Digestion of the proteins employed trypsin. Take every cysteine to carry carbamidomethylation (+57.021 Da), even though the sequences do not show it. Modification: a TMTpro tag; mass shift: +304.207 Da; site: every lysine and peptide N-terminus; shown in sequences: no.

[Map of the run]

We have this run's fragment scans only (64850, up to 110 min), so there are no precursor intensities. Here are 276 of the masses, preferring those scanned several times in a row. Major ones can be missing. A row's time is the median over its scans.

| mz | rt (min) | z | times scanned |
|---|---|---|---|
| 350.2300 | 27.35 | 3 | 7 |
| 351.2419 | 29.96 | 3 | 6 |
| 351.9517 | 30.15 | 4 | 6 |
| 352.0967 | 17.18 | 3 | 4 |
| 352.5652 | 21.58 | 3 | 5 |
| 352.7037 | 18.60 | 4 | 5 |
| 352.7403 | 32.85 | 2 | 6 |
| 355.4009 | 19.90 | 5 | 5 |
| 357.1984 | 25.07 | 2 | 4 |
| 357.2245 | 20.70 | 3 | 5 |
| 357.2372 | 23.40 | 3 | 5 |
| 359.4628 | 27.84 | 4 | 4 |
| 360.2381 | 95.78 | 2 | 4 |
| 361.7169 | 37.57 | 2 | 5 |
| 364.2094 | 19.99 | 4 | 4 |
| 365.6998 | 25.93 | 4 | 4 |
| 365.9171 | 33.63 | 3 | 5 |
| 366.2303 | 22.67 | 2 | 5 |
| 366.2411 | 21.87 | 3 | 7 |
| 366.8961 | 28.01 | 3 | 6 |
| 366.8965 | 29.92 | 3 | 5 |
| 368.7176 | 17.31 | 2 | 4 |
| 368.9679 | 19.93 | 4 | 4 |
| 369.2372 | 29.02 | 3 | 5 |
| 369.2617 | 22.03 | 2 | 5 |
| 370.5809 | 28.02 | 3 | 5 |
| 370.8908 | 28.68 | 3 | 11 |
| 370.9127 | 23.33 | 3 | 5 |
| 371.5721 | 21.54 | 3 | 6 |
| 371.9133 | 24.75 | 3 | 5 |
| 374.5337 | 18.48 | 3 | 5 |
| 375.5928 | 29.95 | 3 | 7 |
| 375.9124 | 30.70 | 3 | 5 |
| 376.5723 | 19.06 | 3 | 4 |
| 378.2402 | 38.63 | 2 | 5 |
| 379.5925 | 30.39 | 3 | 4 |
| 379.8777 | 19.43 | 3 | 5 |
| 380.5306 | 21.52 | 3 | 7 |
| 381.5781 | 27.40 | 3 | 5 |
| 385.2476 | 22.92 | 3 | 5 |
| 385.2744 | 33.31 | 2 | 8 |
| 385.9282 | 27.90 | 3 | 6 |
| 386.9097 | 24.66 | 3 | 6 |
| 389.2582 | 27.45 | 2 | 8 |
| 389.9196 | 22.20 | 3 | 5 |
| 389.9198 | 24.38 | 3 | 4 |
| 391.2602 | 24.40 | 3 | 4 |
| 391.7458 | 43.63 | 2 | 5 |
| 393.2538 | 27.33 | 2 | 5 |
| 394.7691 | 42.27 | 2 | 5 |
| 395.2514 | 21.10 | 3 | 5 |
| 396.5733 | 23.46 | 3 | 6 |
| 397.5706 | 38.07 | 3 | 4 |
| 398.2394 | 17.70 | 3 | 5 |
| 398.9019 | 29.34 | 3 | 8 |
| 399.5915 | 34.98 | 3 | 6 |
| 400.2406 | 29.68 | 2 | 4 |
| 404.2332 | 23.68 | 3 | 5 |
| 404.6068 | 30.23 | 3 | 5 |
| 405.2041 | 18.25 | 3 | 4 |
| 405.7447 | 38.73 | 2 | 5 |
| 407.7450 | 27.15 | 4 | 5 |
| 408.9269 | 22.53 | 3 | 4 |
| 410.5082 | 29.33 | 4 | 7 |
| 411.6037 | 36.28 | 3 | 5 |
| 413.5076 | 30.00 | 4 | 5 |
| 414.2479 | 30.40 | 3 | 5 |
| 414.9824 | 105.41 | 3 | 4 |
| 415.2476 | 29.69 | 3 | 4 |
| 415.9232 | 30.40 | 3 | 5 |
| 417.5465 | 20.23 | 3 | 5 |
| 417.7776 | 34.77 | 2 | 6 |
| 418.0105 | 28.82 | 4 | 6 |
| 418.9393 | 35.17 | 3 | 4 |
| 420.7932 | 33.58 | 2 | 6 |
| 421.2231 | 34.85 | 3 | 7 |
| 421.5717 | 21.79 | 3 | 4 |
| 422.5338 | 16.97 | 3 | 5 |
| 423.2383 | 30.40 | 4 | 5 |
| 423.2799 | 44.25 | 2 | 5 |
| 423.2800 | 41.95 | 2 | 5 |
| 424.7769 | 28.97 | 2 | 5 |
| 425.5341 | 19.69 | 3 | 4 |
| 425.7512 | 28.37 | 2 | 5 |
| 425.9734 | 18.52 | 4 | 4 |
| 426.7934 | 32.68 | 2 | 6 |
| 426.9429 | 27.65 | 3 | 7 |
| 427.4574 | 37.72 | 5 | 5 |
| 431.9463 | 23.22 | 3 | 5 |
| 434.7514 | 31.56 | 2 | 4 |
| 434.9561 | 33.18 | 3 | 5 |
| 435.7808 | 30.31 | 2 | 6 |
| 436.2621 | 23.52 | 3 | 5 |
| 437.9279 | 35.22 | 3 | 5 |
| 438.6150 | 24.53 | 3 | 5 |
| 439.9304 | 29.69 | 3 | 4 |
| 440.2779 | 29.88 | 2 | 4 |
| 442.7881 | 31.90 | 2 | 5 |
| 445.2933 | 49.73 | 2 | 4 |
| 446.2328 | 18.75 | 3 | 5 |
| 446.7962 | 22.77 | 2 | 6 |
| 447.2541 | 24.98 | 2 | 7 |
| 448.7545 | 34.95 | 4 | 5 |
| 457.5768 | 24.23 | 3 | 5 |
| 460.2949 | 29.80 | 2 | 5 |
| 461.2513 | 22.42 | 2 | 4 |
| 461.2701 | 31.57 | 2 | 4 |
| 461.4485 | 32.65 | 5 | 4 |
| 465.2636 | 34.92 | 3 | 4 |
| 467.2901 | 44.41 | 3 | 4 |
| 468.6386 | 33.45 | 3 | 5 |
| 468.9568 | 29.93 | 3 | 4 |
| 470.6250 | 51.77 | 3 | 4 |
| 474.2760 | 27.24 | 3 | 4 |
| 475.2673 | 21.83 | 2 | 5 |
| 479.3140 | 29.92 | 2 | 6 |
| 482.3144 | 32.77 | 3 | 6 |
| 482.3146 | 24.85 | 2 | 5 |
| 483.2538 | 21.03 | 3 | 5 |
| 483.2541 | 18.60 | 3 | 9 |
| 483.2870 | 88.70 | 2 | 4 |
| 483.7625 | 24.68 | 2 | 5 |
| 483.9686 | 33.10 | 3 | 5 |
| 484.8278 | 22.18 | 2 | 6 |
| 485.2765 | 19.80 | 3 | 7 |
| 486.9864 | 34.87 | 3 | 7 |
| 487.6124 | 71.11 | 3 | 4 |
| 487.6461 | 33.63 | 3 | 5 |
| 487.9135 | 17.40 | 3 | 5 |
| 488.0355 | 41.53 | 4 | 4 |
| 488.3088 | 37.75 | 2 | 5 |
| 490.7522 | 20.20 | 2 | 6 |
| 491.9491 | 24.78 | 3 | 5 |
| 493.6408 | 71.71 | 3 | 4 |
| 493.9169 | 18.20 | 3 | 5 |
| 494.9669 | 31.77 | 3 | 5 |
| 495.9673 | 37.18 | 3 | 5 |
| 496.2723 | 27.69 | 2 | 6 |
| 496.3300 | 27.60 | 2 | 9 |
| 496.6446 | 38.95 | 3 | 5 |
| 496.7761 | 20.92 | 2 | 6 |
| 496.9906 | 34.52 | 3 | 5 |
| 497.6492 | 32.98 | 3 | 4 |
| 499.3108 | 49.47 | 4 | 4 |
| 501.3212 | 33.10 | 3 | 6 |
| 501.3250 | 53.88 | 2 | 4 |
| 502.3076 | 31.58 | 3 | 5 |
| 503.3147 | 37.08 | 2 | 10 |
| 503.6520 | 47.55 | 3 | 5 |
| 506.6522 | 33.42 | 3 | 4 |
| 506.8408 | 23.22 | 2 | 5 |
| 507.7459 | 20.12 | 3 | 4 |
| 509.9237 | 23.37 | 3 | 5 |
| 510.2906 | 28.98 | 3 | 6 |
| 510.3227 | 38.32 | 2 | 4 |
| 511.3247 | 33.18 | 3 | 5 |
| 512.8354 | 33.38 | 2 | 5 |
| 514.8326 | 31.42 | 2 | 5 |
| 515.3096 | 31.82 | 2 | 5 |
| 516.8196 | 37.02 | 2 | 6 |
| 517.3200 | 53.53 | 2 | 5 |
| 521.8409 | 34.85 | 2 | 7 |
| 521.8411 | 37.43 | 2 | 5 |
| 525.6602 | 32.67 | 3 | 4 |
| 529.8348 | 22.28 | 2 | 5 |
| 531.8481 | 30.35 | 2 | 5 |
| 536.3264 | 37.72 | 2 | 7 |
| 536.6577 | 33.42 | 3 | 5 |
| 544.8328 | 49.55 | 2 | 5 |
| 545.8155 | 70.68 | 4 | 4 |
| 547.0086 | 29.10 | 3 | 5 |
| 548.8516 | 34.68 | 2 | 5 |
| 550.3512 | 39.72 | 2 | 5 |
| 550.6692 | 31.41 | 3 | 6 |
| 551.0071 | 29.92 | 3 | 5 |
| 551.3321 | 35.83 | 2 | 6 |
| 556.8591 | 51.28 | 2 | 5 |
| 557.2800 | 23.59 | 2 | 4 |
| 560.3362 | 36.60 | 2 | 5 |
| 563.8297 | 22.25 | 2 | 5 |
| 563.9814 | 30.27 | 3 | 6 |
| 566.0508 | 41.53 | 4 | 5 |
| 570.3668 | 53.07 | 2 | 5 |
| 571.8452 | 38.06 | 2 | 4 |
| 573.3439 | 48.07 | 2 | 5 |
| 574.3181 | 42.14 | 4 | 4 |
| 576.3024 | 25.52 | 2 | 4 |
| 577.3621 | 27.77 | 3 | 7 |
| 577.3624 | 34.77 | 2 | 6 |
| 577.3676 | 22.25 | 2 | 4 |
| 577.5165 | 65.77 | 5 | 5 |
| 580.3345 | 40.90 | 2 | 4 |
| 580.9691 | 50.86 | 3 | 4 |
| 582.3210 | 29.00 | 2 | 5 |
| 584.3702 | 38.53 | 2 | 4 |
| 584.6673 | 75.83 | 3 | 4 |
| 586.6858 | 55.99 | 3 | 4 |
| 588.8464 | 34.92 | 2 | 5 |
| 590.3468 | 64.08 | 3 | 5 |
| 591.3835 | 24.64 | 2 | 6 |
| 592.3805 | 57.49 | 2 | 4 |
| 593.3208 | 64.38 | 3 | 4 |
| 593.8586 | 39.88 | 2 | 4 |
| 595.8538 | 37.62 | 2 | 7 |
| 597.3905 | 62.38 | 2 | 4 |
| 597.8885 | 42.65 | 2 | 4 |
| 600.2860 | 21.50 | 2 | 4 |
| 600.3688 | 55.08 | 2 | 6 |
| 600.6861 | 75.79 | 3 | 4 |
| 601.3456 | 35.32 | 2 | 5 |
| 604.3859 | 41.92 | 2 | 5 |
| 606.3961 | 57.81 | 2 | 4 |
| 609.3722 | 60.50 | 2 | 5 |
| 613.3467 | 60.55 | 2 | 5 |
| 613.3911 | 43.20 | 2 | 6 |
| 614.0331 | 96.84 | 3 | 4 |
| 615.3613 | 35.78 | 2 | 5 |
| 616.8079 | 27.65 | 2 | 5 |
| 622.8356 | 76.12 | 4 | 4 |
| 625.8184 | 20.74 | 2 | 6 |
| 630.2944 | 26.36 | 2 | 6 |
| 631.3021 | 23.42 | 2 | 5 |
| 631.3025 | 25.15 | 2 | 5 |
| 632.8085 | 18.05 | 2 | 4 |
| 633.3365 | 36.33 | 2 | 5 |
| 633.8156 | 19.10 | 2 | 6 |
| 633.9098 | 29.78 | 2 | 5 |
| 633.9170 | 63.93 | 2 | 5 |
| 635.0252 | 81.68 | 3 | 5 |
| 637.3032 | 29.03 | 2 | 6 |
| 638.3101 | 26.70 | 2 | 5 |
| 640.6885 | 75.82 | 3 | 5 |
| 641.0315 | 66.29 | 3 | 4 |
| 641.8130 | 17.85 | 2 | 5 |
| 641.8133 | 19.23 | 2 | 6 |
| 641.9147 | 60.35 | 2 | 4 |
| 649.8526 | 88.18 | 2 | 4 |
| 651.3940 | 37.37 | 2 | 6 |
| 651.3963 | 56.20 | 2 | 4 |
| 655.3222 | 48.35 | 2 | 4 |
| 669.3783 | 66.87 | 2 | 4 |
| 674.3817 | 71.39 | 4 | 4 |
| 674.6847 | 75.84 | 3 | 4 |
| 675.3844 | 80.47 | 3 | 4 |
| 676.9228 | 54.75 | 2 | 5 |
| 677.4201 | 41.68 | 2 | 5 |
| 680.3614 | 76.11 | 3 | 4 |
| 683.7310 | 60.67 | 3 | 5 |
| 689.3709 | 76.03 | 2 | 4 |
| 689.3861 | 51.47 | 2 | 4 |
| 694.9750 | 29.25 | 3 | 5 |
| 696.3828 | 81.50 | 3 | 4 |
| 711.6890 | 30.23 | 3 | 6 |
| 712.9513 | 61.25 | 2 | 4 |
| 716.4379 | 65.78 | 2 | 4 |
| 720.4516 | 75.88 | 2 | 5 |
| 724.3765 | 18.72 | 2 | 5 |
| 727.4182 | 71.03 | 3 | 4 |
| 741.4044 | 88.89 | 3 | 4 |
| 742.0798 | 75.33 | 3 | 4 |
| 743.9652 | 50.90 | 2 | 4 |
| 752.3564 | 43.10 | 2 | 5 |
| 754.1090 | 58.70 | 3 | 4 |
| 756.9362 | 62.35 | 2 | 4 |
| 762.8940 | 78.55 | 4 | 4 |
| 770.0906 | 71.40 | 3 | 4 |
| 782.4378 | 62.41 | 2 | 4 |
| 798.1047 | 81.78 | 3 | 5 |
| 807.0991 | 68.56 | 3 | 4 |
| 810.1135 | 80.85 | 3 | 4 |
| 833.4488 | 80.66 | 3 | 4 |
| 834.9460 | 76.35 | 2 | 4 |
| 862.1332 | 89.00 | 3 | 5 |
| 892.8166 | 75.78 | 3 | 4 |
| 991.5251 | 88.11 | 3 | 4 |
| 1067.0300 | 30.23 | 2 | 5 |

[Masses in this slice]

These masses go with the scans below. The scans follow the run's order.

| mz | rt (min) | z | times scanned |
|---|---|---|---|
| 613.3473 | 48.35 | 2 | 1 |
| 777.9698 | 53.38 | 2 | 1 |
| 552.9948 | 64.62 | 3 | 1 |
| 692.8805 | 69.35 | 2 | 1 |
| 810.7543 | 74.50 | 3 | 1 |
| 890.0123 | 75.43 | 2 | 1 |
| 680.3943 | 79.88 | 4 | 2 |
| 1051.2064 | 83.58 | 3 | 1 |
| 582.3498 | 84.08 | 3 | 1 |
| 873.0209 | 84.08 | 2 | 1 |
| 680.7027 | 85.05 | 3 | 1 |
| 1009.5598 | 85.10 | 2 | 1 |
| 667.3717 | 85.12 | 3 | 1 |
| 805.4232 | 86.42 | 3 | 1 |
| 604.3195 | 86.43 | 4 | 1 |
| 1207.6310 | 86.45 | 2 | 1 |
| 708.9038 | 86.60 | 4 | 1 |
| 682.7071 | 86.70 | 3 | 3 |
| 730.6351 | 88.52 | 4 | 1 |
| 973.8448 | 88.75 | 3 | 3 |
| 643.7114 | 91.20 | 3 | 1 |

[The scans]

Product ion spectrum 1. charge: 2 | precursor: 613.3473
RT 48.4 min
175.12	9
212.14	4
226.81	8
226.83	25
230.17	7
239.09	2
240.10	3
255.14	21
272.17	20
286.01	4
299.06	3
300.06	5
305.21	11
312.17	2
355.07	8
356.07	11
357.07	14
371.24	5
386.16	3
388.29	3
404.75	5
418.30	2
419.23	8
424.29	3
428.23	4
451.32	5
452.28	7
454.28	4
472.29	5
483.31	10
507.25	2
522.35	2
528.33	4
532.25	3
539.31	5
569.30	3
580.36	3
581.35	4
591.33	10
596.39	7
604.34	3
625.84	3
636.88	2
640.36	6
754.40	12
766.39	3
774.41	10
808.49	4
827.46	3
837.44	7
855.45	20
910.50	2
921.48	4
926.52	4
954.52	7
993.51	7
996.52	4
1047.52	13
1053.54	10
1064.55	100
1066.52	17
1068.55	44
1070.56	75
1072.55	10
Ions assigned: 175.12 [y1], 255.14 [y2-17], 272.17 [y2], 305.21 [cleaved tag], 371.24 [y3], 424.29 [a1], 452.28 [b1], 454.28 [y4-18], 472.29 [y4], 539.31 [b2], 569.30 [y5-17], 604.34 [parent-18^2], 640.36 [b3], 754.40 [b4], 774.41 [y7], 827.46 [a5], 837.44 [b5-18], 855.45 [b5], 926.52 [a6], 954.52 [b6]
Plausible peptides: {"FSTNTVPR": "99%"}

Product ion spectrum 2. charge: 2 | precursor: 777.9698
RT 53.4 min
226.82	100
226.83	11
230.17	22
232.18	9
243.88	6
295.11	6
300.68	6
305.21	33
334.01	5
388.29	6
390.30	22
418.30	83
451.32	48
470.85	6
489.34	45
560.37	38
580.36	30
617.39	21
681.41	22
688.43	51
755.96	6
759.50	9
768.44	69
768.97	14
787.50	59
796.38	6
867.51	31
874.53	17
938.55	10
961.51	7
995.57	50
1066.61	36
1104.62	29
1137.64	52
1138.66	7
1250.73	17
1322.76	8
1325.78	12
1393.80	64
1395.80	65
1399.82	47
Ions assigned: 305.21 [cleaved tag], 390.30 [a1], 418.30 [b1], 451.32 [y1], 489.34 [b2], 560.37 [b3], 580.36 [y2], 617.39 [b4], 681.41 [y3], 688.43 [b5], 759.50 [a6], 768.44 [y4], 768.97 [parent-18^2], 787.50 [b6], 867.51 [y5], 874.53 [b7], 938.55 [y6], 995.57 [y7], 1066.61 [y8], 1104.62 [b9], 1137.64 [y9]
Plausible peptides: {"LAAGAVSTEK": "98%"}

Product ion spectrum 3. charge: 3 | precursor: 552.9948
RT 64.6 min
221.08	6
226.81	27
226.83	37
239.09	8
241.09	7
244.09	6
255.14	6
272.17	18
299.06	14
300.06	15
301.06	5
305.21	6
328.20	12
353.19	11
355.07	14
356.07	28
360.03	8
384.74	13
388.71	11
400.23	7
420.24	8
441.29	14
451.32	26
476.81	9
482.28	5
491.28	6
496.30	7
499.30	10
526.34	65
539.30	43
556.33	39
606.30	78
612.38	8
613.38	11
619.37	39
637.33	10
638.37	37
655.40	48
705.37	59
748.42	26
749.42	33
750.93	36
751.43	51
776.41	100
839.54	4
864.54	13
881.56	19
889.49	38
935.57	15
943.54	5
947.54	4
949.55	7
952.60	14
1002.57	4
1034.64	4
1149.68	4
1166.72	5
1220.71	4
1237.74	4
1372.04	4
Ions assigned: 255.14 [y2-17], 272.17 [y2], 305.21 [cleaved tag], 328.20 [y6^2], 384.74 [y7^2], 420.24 [b1], 441.29 [y8^2], 476.81 [y9^2], 482.28 [y4-17], 491.28 [b2], 526.34 [y10^2], 539.30 [y5-17], 556.33 [y5], 606.30 [b3], 619.37 [y12^2], 638.37 [y6-17], 655.40 [y6], 705.37 [b4], 776.41 [b5], 864.54 [y8-17], 881.56 [y8], 889.49 [b6], 935.57 [y9-17], 952.60 [y9], 1002.57 [b7], 1034.64 [y10-17], 1220.71 [y12-17], 1237.74 [y12]
Plausible peptides: {"DADVALLVGARPR": "99%"}

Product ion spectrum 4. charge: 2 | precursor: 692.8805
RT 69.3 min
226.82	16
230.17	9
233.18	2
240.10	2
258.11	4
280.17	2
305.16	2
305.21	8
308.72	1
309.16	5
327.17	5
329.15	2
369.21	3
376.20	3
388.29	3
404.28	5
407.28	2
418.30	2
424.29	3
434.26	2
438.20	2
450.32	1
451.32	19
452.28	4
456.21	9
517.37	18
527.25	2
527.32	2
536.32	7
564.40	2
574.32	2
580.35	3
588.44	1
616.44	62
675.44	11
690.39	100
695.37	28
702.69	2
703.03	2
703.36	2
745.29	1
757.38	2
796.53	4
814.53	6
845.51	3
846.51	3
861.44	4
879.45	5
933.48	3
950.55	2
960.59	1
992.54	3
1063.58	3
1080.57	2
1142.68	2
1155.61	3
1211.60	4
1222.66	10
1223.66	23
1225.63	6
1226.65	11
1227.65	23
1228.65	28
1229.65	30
Ions assigned: 305.16 [y2-17], 305.21 [cleaved tag], 369.21 [int(PSLA)], 376.20 [y3-17], 424.29 [a1], 452.28 [b1], 580.35 [b2], 690.39 [y6], 695.37 [b3], 861.44 [b5-18], 879.45 [b5], 933.48 [y8], 992.54 [b6], 1063.58 [b7]
Plausible peptides: {"FQDPSLAFR": "99%"}

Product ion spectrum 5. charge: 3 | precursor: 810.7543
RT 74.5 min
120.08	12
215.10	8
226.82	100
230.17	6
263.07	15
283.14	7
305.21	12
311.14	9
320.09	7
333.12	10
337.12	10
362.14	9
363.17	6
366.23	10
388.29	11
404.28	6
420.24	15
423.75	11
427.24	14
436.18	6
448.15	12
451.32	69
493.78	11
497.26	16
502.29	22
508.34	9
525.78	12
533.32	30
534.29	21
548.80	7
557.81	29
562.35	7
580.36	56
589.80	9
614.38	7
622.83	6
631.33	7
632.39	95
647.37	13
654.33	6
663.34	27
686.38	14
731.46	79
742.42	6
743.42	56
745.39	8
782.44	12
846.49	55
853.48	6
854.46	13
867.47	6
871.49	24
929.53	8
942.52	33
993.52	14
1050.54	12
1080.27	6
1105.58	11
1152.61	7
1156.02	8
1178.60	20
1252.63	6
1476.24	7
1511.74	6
Ions assigned: 120.08 [Imm-F], 215.10 [int(VD)], 263.07 [int(DM[+15.9949])], 283.14 [int(FY-28)], 305.21 [cleaved tag], 311.14 [int(FY)], 320.09 [int(DM[+15.9949]G)], 333.12 [int(M[+15.9949]GQ)], 362.14 [int(VDM[+15.9949])], 363.17 [int(YAQ)], 420.24 [b1], 427.24 [y4-18^2], 448.15 [int(DM[+15.9949]GQ)], 451.32 [y1], 533.32 [b2], 562.35 [y2-18], 580.36 [y2], 614.38 [b3-18], 632.39 [b3], 731.46 [b4], 743.42 [y3], 846.49 [b5], 853.48 [y4-18], 854.46 [y4-17], 871.49 [y4], 929.53 [b6-64], 942.52 [y5], 993.52 [b6], 1050.54 [b7], 1105.58 [y6], 1178.60 [b8]
Plausible peptides: {"DLVVDM[+15.9949]GQFYAQYEK": "99%"}

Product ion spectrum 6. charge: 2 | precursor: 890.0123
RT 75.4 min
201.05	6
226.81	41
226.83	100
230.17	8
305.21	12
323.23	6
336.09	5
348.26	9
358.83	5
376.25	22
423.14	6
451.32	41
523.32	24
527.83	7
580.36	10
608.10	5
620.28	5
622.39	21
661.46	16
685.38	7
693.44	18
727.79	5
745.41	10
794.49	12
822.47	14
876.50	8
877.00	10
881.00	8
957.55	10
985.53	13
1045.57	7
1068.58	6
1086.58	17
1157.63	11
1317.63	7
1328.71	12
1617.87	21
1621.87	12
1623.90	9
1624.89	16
Ions assigned: 305.21 [cleaved tag], 348.26 [a1], 376.25 [b1], 451.32 [y1], 523.32 [b2], 580.36 [y2], 622.39 [b3], 693.44 [b4], 794.49 [y4], 822.47 [b5], 881.00 [parent-18^2], 957.55 [y5], 985.53 [b6], 1068.58 [b7-18], 1086.58 [b7], 1157.63 [y7], 1328.71 [b9]
Plausible peptides: {"AFVAEYTLEK": "99%"}

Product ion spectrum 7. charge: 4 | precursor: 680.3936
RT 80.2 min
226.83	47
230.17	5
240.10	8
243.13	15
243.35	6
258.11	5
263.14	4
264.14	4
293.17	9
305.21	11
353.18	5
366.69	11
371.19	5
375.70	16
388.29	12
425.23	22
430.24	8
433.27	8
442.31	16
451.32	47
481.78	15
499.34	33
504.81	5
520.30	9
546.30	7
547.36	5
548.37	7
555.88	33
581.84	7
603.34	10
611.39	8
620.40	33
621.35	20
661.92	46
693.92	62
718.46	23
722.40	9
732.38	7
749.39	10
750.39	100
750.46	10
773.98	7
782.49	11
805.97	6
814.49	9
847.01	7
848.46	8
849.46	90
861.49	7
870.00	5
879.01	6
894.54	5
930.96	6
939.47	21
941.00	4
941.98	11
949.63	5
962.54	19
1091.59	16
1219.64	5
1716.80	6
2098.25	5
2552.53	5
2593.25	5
Ions assigned: 240.10 [int(EQ-18)], 243.13 [int(LE)], 258.11 [int(EQ)], 305.21 [cleaved tag], 353.18 [int(LEQ-18)], 371.19 [int(LEQ)], 433.27 [b2], 442.31 [y2^2], 451.32 [y1], 499.34 [y3^2], 520.30 [b3], 547.36 [y4-17^2], 555.88 [y4^2], 603.34 [b4-18], 611.39 [y5-18^2], 620.40 [y5^2], 621.35 [b4], 661.92 [y6-64^2], 693.92 [y6^2], 718.46 [y7-64^2], 722.40 [a5], 732.38 [b5-18], 750.39 [b5], 750.46 [y7^2], 782.49 [y8-64^2], 805.97 [y8-17^2], 814.49 [y8^2], 847.01 [y9-64^2], 849.46 [b6], 870.00 [y9-18^2], 879.01 [y9^2], 962.54 [b7], 1091.59 [b8], 1219.64 [b9]
Plausible peptides: {"GASTEVLEQIM[+15.9949]ELNKK": "99%"}

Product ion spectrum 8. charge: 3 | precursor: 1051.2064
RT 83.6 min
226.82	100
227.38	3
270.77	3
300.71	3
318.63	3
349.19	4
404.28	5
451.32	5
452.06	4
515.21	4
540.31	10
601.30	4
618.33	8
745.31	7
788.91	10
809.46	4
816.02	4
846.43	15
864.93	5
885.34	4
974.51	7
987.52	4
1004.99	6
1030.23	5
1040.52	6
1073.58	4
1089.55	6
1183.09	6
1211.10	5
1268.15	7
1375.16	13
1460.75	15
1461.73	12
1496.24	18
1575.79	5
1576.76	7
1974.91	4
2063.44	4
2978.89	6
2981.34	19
Ions assigned: 404.28 [b1], 540.31 [b6^2], 601.30 [y5-17], 618.33 [y5], 788.91 [b11^2], 809.46 [b4], 846.43 [b12^2], 974.51 [y8], 1073.58 [y9], 1089.55 [b18^2], 1211.10 [b20^2], 1460.75 [y14], 1575.79 [y15]
Plausible peptides: {"VYELNRVPEGDDASTGAVWGLPQAFR": "90%"}

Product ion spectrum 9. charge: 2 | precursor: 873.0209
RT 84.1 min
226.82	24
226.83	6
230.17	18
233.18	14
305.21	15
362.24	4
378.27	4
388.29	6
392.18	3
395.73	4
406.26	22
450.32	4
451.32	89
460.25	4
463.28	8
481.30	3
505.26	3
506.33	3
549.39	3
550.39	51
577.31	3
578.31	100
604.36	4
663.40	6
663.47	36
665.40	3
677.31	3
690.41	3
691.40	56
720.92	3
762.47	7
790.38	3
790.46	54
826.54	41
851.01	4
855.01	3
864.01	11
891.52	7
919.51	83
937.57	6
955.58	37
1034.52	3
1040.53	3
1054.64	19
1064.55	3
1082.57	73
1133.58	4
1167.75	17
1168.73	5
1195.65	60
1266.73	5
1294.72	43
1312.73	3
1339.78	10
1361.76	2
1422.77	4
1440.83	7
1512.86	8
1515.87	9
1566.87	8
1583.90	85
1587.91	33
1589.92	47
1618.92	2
Ions assigned: 305.21 [cleaved tag], 378.27 [a1], 392.18 [int(VEY)], 406.26 [b1], 451.32 [y1], 463.28 [b2], 505.26 [int(IVEY)], 550.39 [y2], 578.31 [b3], 663.40 [a4], 663.47 [y3], 691.40 [b4], 762.47 [a5], 790.46 [b5], 826.54 [y4], 864.01 [parent-18^2], 891.52 [a6], 919.51 [b6], 937.57 [y5-18], 955.58 [y5], 1054.64 [y6], 1064.55 [b7-18], 1082.57 [b7], 1195.65 [b8], 1266.73 [a9], 1294.72 [b9], 1339.78 [y9]
Plausible peptides: {"TGDIVEYLVK": "99%"}

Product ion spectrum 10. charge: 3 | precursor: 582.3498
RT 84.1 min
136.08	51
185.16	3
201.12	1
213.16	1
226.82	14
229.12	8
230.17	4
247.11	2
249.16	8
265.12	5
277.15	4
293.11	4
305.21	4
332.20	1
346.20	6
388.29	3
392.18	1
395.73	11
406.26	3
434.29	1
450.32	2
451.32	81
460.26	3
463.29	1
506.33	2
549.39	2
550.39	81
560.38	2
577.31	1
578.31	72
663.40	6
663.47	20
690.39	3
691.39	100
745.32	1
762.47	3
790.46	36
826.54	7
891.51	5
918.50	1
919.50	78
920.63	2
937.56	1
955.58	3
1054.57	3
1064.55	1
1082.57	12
Same neutral mass as scan 9, in a different charge state and at about the same time. Recurring here: that scan's b5, b6, b7, y1, y2, y3, y4 and y5.
Ions assigned: 136.08 [Imm-Y], 185.16 [int(IV-28)], 201.12 [int(DI-28)], 213.16 [int(IV)], 229.12 [int(DI)], 249.16 [int(YL-28)], 265.12 [int(EY-28)], 277.15 [int(YL)], 293.11 [int(EY)], 305.21 [cleaved tag], 392.18 [int(VEY)], 406.26 [b1], 434.29 [y1-17], 451.32 [y1], 463.29 [b2], 550.39 [y2], 578.31 [b3], 663.40 [a4], 663.47 [y3], 691.39 [b4], 762.47 [a5], 790.46 [b5], 826.54 [y4], 891.51 [a6], 919.50 [b6], 937.56 [y5-18], 955.58 [y5], 1054.57 [a7], 1064.55 [b7-18], 1082.57 [b7]
Plausible peptides: {"TGDIVEYLVK": "99%"}

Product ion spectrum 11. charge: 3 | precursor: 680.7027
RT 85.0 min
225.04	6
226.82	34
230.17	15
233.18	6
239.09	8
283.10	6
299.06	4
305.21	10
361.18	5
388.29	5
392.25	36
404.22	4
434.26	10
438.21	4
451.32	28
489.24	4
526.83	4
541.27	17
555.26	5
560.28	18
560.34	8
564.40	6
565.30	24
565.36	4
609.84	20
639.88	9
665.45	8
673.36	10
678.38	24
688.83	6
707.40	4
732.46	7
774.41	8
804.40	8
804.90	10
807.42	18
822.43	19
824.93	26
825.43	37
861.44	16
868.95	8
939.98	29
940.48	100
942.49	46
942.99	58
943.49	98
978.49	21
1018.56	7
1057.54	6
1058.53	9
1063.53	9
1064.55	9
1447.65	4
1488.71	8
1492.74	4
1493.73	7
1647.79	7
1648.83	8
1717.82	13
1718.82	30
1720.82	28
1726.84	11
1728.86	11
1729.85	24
Ions assigned: 305.21 [cleaved tag], 392.25 [b1], 451.32 [y1], 560.34 [b3], 564.40 [y2], 609.84 [y8^2], 665.45 [y3], 707.40 [b4], 822.43 [b5], 824.93 [y12^2], 825.43 [y12^2 isotope], 1018.56 [y6]
Plausible peptides: {"SPAFDSIMAETLK with a sodium ion in place of a proton (+21.982 Da) (unlocalised)": "90%"}

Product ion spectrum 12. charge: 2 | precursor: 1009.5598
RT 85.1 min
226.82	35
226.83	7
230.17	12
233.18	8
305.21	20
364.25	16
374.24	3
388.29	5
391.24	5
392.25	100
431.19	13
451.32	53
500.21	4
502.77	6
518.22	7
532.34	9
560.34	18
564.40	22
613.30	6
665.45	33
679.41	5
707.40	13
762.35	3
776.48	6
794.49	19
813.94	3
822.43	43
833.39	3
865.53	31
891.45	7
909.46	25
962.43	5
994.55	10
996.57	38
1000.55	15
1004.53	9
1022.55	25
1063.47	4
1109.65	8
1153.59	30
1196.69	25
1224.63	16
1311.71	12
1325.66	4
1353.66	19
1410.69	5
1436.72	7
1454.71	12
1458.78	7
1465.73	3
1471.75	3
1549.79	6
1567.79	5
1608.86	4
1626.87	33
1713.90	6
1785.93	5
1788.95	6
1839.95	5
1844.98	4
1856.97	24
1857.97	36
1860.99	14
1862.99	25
Relative to scan 11, the neutral mass is about 21.98 Da lighter. Shared peaks include scan 11's b1, b3, b4, b5, y1, y2 and y3. Moved by the same mass, divided by the ion's charge: scan 11's y6 to 996.57, y12^2 to 813.94.
Ions assigned: 305.21 [cleaved tag], 364.25 [a1], 392.25 [b1], 431.19 [int(PAFD)], 451.32 [y1], 518.22 [int(PAFDS)], 532.34 [a3], 560.34 [b3], 564.40 [y2], 665.45 [y3], 679.41 [a4], 707.40 [b4], 776.48 [y4-18], 794.49 [y4], 813.94 [y12^2], 822.43 [b5], 865.53 [y5], 891.45 [b6-18], 909.46 [b6], 994.55 [a7], 996.57 [y6], 1000.55 [parent-18^2], 1004.53 [b7-18], 1022.55 [b7], 1109.65 [y7], 1153.59 [b8], 1196.69 [y8], 1224.63 [b9], 1311.71 [y9], 1325.66 [a10], 1353.66 [b10], 1454.71 [b11], 1458.78 [y10], 1549.79 [b12-18], 1567.79 [b12], 1608.86 [y12-18], 1626.87 [y12]
Plausible peptides: {"SPAFDSIMAETLK": "99%"}

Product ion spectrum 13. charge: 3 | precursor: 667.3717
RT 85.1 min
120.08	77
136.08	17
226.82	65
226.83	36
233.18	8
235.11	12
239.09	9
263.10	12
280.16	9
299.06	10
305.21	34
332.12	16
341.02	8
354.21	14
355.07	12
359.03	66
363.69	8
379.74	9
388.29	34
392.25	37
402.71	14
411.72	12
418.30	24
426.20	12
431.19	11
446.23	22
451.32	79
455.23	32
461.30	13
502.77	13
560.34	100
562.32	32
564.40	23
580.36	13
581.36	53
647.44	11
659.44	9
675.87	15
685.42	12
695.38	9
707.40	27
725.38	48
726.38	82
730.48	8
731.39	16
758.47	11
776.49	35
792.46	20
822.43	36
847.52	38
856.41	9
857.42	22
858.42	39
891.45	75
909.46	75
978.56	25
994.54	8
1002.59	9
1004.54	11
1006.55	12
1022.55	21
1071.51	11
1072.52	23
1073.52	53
Compared with scan 12, the neutral mass is about 18.01 Da lighter. Recurring here: scan 12's b1, b3, b4, b5, b6, b7, y1 and y2. Moved by the same mass: that scan's y3 to 647.44, y4 to 776.49, y5 to 847.52, y6 to 978.56.
Ions assigned: 120.08 [Imm-F], 235.11 [int(FD-28)], 263.10 [int(FD)], 305.21 [cleaved tag], 379.74 [y4-18^2], 392.25 [b1], 431.19 [int(PAFD)], 451.32 [y1], 461.30 [a2], 560.34 [b3], 564.40 [y2], 647.44 [y3], 707.40 [b4], 758.47 [y4-18], 776.49 [y4], 822.43 [b5], 847.52 [y5], 891.45 [b6-18], 909.46 [b6], 978.56 [y6], 1004.54 [b7-18], 1022.55 [b7]
Plausible peptides: {"SPAFDSIMAET[-18.0106]LK": "80%", "SPAFDSIMAE[-18.0106]TLK": "10%"}
Same sequence; the site is what is uncertain.

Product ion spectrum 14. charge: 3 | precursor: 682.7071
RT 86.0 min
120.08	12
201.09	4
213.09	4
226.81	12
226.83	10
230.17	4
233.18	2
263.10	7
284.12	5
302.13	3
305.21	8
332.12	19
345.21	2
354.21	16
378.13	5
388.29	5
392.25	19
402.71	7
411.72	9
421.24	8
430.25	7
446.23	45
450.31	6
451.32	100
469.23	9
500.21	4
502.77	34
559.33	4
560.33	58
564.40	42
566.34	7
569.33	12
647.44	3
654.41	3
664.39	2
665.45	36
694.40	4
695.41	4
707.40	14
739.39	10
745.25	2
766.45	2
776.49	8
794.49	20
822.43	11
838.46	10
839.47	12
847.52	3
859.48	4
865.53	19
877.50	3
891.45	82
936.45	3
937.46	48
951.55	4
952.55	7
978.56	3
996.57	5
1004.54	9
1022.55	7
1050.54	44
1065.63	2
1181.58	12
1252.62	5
Relative to scan 12, the neutral mass is about 27.99 Da heavier. Shared peaks include that scan's b4, b5, y1, y2, y3, y4, y5 and y6. Moved by the same mass: scan 12's b6 to 937.46, b7 to 1050.54, b8 to 1181.58, b9 to 1252.62.
Ions assigned: 120.08 [Imm-F], 201.09 [int(AE)], 263.10 [int(FD)], 284.12 [int(AET-18)], 302.13 [int(AET)], 305.21 [cleaved tag], 332.12 [int(MAE)], 378.13 [int(FDS[+27.9949])], 392.25 [b1], 451.32 [y1], 560.33 [b3], 564.40 [y2], 647.44 [y3-18], 665.45 [y3], 707.40 [b4], 776.49 [y4-18], 794.49 [y4], 822.43 [b5], 847.52 [y5-18], 865.53 [y5], 937.46 [b6], 978.56 [y6-18], 996.57 [y6], 1022.55 [a7], 1050.54 [b7], 1181.58 [b8], 1252.62 [b9]
Plausible peptides: {"SPAFDS[+27.9949]IMAETLK": "90%"}

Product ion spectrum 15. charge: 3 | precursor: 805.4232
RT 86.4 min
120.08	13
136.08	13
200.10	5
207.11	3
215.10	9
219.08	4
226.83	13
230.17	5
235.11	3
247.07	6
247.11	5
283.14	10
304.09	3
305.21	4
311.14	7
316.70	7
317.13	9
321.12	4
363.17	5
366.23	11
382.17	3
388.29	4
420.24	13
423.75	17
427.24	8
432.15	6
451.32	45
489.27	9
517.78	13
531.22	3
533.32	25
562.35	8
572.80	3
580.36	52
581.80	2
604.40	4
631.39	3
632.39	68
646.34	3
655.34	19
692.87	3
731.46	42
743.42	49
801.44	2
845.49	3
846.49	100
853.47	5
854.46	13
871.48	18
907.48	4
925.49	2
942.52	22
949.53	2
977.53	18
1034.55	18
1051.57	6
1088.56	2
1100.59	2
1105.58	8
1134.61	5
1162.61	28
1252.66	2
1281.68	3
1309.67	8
Compared with scan 5, the neutral mass is about 15.99 Da lighter. The peaks in common include scan 5's b4, b5, y1, y2, y3, y4, y5 and y6. Moved by the same mass: that scan's b6 to 977.53, b7 to 1034.55, b8 to 1162.61.
Ions assigned: 120.08 [Imm-F], 136.08 [Imm-Y], 200.10 [int(AQ)], 207.11 [int(YA-28)], 215.10 [int(VD)], 219.08 [int(DM-28)], 235.11 [int(YA)], 247.07 [int(DM)], 283.14 [int(FY-28)], 304.09 [int(DMG)], 305.21 [cleaved tag], 311.14 [int(FY)], 317.13 [int(MGQ)], 363.17 [int(YAQ)], 382.17 [int(FYA)], 420.24 [b1], 427.24 [y4-18^2], 432.15 [int(DMGQ)], 451.32 [y1], 533.32 [b2], 562.35 [y2-18], 580.36 [y2], 604.40 [a3], 632.39 [b3], 731.46 [b4], 743.42 [y3], 846.49 [b5], 853.47 [y4-18], 854.46 [y4-17], 871.48 [y4], 925.49 [y5-17], 942.52 [y5], 949.53 [a6], 977.53 [b6], 1034.55 [b7], 1088.56 [y6-17], 1105.58 [y6], 1134.61 [a8], 1162.61 [b8], 1252.66 [y7], 1281.68 [a9], 1309.67 [b9]
Plausible peptides: {"DLVVDMGQFYAQYEK": "99%"}

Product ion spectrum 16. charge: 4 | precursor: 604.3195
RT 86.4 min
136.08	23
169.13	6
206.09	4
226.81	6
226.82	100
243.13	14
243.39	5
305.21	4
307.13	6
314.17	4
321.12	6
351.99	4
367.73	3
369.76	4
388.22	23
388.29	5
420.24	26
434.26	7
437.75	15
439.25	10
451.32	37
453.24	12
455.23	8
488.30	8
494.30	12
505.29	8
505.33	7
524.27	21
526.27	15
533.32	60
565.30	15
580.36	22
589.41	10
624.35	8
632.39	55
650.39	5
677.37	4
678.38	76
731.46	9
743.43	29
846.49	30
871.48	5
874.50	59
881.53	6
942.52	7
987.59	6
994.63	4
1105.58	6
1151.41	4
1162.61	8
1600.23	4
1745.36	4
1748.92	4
Same neutral mass as scan 15, at another charge and at about the same time. Recurring here: scan 15's b5, b8, y1, y2, y3, y4, y5 and y6.
Ions assigned: 136.08 [Imm-Y], 305.21 [cleaved tag], 314.17 [int(VVD)], 420.24 [b1], 451.32 [y1], 505.33 [a2], 533.32 [b2], 580.36 [y2], 632.39 [b3], 731.46 [b4], 743.43 [y3], 846.49 [b5], 871.48 [y4], 942.52 [y5], 1105.58 [y6], 1162.61 [b8]
Plausible peptides: {"DLVVDMGQFYAQYEK": "99%"}

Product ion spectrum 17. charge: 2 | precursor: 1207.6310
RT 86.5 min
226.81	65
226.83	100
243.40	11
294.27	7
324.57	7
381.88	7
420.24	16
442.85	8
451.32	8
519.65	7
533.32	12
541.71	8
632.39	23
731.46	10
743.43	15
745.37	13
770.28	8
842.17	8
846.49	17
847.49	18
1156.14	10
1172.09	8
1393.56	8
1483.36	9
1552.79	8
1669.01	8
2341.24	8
The same neutral mass as scan 15, at another charge and at about the same time. Recurring here: that scan's b1, b2, b3, b4, b5, y1 and y3.
Ions assigned: 420.24 [b1], 451.32 [y1], 533.32 [b2], 632.39 [b3], 731.46 [b4], 743.43 [y3], 846.49 [b5], 847.49 [b5 isotope]
Plausible peptides: {"DLVVDMGQFYAQYEK": "99%"}

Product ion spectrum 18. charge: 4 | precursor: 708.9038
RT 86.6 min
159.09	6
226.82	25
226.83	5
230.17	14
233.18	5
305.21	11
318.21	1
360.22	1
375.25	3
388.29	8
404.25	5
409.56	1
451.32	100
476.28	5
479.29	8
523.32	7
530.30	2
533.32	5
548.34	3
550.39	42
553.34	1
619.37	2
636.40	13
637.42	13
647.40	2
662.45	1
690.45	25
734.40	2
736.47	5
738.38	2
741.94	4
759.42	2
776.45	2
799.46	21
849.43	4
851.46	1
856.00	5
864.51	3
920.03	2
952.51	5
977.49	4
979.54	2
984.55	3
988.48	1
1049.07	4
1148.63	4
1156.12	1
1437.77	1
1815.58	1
Ions assigned: 159.09 [Imm-W], 305.21 [cleaved tag], 360.22 [y3-17^2], 451.32 [y1], 523.32 [b2], 548.34 [int(KD)], 550.39 [y2], 619.37 [int(DAK)], 636.40 [b3], 734.40 [int(DDAK)], 736.47 [y3], 741.94 [b8^2], 799.46 [b9^2], 856.00 [b10^2], 864.51 [b5], 920.03 [b11^2], 979.54 [b6], 984.55 [b12^2], 1049.07 [b13^2]
Plausible peptides: {"AFLIDDAKDIQEEWVK": "99%"}

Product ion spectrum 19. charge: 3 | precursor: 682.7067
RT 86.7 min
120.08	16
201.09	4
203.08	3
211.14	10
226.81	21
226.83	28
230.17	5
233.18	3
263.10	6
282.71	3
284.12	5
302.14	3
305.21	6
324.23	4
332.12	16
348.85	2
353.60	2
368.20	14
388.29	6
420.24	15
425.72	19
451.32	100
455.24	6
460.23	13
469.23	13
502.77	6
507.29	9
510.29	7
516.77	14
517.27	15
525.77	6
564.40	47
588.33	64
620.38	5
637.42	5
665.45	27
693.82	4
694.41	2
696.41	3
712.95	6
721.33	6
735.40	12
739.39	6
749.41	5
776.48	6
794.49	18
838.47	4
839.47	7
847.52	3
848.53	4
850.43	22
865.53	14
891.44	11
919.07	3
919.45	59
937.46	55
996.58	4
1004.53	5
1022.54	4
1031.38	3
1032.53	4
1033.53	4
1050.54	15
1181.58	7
The same precursor as scan 14. A modification may sit on another residue here, which would move the fragments between the two sites. The peaks in common include that scan's b7, b8, y1, y2, y3, y4, y5 and y6.
Ions assigned: 120.08 [Imm-F], 201.09 [int(AE)], 203.08 [int(MA)], 263.10 [int(FD)], 282.71 [y2^2], 284.12 [int(AET-18)], 302.14 [int(AET)], 305.21 [cleaved tag], 324.23 [y3-18^2], 332.12 [int(MAE)], 420.24 [b1], 451.32 [y1], 564.40 [y2], 588.33 [b3], 665.45 [y3], 735.40 [b4], 776.48 [y4-18], 794.49 [y4], 847.52 [y5-18], 850.43 [b5], 865.53 [y5], 919.45 [b6-18], 937.46 [b6], 996.58 [y6], 1022.54 [a7], 1032.53 [b7-18], 1033.53 [b7-18 isotope], 1050.54 [b7], 1181.58 [b8]
Plausible peptides: {"S[+27.9949]PAFDSIMAETLK": "90%"}

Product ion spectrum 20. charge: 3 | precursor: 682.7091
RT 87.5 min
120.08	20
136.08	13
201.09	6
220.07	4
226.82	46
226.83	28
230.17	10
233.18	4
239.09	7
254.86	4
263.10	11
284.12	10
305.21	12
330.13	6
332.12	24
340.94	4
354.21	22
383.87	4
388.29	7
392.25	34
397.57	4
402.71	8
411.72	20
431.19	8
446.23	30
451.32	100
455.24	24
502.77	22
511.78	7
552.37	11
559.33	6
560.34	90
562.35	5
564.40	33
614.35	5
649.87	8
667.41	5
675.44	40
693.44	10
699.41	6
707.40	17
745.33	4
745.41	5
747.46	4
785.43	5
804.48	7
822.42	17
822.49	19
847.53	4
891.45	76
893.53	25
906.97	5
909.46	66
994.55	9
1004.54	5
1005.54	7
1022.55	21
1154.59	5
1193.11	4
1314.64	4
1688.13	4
Same precursor as scan 14. A modification may sit on another residue here, which would move the fragments between the two sites. The peaks in common include that scan's b1, b3, b4, b5, y1 and y2.
Ions assigned: 120.08 [Imm-F], 201.09 [int(AE)], 263.10 [int(FD)], 305.21 [cleaved tag], 330.13 [int(AET[+27.9949])], 392.25 [b1], 431.19 [int(PAFD)], 451.32 [y1], 560.34 [b3], 564.40 [y2], 675.44 [y3-18], 693.44 [y3], 707.40 [b4], 822.42 [b5], 822.49 [y4], 891.45 [b6-18], 893.53 [y5], 909.46 [b6], 994.55 [a7], 1004.54 [b7-18], 1022.55 [b7]
Plausible peptides: {"SPAFDSIMAET[+27.9949]LK": "90%"}

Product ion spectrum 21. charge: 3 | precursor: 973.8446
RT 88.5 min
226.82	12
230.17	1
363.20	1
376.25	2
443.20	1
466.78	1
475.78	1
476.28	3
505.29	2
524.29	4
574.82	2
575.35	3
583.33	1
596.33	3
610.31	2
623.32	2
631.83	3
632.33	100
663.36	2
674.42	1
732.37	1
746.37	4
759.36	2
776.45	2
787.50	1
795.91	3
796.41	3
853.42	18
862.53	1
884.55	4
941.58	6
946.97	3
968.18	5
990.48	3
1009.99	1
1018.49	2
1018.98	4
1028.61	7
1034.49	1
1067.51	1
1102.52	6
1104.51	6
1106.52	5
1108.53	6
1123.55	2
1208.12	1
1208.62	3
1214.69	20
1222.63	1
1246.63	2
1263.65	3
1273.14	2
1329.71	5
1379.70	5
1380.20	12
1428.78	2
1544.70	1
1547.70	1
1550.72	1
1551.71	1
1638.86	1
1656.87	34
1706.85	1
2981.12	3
Ions assigned: 363.20 [y3], 376.25 [b1], 443.20 [int(DPMV)], 466.78 [b6^2], 476.28 [y4], 505.29 [b2], 524.29 [b7^2], 574.82 [b8^2], 575.35 [y5], 623.32 [b9-18^2], 632.33 [b9^2], 663.36 [b4], 674.42 [y6], 746.37 [b11^2], 776.45 [b5], 787.50 [y7], 795.91 [b12^2], 796.41 [b12^2 isotope], 853.42 [b13^2], 884.55 [y8], 941.58 [y9], 1018.49 [b16^2], 1028.61 [y10], 1123.55 [b18^2], 1208.12 [y22^2], 1208.62 [y22^2 isotope], 1214.69 [y11], 1222.63 [b20^2], 1246.63 [b9-17], 1263.65 [b9], 1329.71 [y12], 1428.78 [y13], 1638.86 [y15-18], 1656.87 [y15]
Plausible peptides: {"AESALRDTDPMVDWSGPLVVLTSR": "99%"}

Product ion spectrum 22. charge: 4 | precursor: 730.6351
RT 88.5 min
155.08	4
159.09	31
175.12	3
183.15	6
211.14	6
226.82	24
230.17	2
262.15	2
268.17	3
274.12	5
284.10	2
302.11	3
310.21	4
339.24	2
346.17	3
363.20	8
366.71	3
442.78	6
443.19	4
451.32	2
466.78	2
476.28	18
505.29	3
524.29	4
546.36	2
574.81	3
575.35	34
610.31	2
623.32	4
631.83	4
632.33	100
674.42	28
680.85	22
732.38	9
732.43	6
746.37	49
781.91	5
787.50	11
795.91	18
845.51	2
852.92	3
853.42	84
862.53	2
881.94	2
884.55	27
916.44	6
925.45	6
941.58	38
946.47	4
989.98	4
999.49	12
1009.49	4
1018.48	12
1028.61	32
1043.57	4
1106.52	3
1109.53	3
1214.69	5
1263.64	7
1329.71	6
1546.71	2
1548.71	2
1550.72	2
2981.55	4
Same neutral mass as scan 21, at another charge and at about the same time. The peaks in common include scan 21's y5, y6, y7, y8, y9, y10, y11 and y12.
Ions assigned: 155.08 [int(GP)], 159.09 [Imm-W], 175.12 [y1], 183.15 [int(PL-28)], 211.14 [int(PL)], 262.15 [y2], 268.17 [int(GPL)], 274.12 [int(WS)], 302.11 [int(DW)], 310.21 [int(PLV)], 346.17 [y3-17], 363.20 [y3], 442.78 [y8^2], 443.19 [int(DPMV)], 466.78 [b6^2], 476.28 [y4], 505.29 [b2], 524.29 [b7^2], 574.81 [b8^2], 575.35 [y5], 623.32 [b9-18^2], 632.33 [b9^2], 674.42 [y6], 680.85 [b10^2], 746.37 [b11^2], 787.50 [y7], 795.91 [b12^2], 853.42 [b13^2], 884.55 [y8], 941.58 [y9], 946.47 [b14^2], 989.98 [b15^2], 1009.49 [b16-18^2], 1018.48 [b16^2], 1028.61 [y10], 1214.69 [y11], 1263.64 [b9], 1329.71 [y12]
Plausible peptides: {"AESALRDTDPMVDWSGPLVVLTSR": "99%"}

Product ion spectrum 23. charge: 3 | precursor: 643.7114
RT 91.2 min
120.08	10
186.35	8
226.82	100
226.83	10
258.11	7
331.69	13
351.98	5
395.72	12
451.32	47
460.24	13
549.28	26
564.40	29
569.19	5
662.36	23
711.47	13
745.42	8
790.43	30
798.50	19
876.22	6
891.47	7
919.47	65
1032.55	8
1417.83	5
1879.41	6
Ions assigned: 120.08 [Imm-F], 258.11 [int(QE)], 451.32 [y1], 549.28 [b2], 564.40 [y2], 662.36 [b3], 711.47 [y3], 790.43 [b4], 798.50 [y4], 891.47 [a5], 919.47 [b5], 1032.55 [b6]
Plausible peptides: {"EDLQEIVSFLK": "99%"}

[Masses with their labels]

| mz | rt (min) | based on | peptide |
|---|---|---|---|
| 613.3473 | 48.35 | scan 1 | FSTNTVPR |
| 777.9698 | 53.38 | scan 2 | LAAGAVSTEK |
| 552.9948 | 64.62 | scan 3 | DADVALLVGARPR |
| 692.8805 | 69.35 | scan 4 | FQDPSLAFR |
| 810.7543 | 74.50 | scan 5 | DLVVDM[+15.9949]GQFYAQYEK |
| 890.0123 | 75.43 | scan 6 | AFVAEYTLEK |
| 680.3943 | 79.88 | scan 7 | GASTEVLEQIM[+15.9949]ELNKK |
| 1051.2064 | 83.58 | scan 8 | VYELNRVPEGDDASTGAVWGLPQAFR |
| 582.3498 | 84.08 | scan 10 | TGDIVEYLVK |
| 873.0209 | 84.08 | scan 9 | TGDIVEYLVK |
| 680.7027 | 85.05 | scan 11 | SPAFDSIMAETLK with a sodium ion in place of a proton (+21.982 Da); the site is not settled |
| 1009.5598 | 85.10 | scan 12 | SPAFDSIMAETLK |
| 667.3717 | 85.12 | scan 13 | SPAFDSIMAET[-18.0106]LK (site uncertain) |
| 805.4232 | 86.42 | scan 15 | DLVVDMGQFYAQYEK |
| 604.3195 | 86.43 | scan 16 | DLVVDMGQFYAQYEK |
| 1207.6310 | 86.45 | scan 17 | DLVVDMGQFYAQYEK |
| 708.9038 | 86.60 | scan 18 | AFLIDDAKDIQEEWVK |
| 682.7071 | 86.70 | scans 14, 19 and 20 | SPAFDSIMAET[+27.9949]LK |
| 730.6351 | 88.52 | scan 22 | AESALRDTDPMVDWSGPLVVLTSR |
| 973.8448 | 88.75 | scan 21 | AESALRDTDPMVDWSGPLVVLTSR |
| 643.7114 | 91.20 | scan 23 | EDLQEIVSFLK |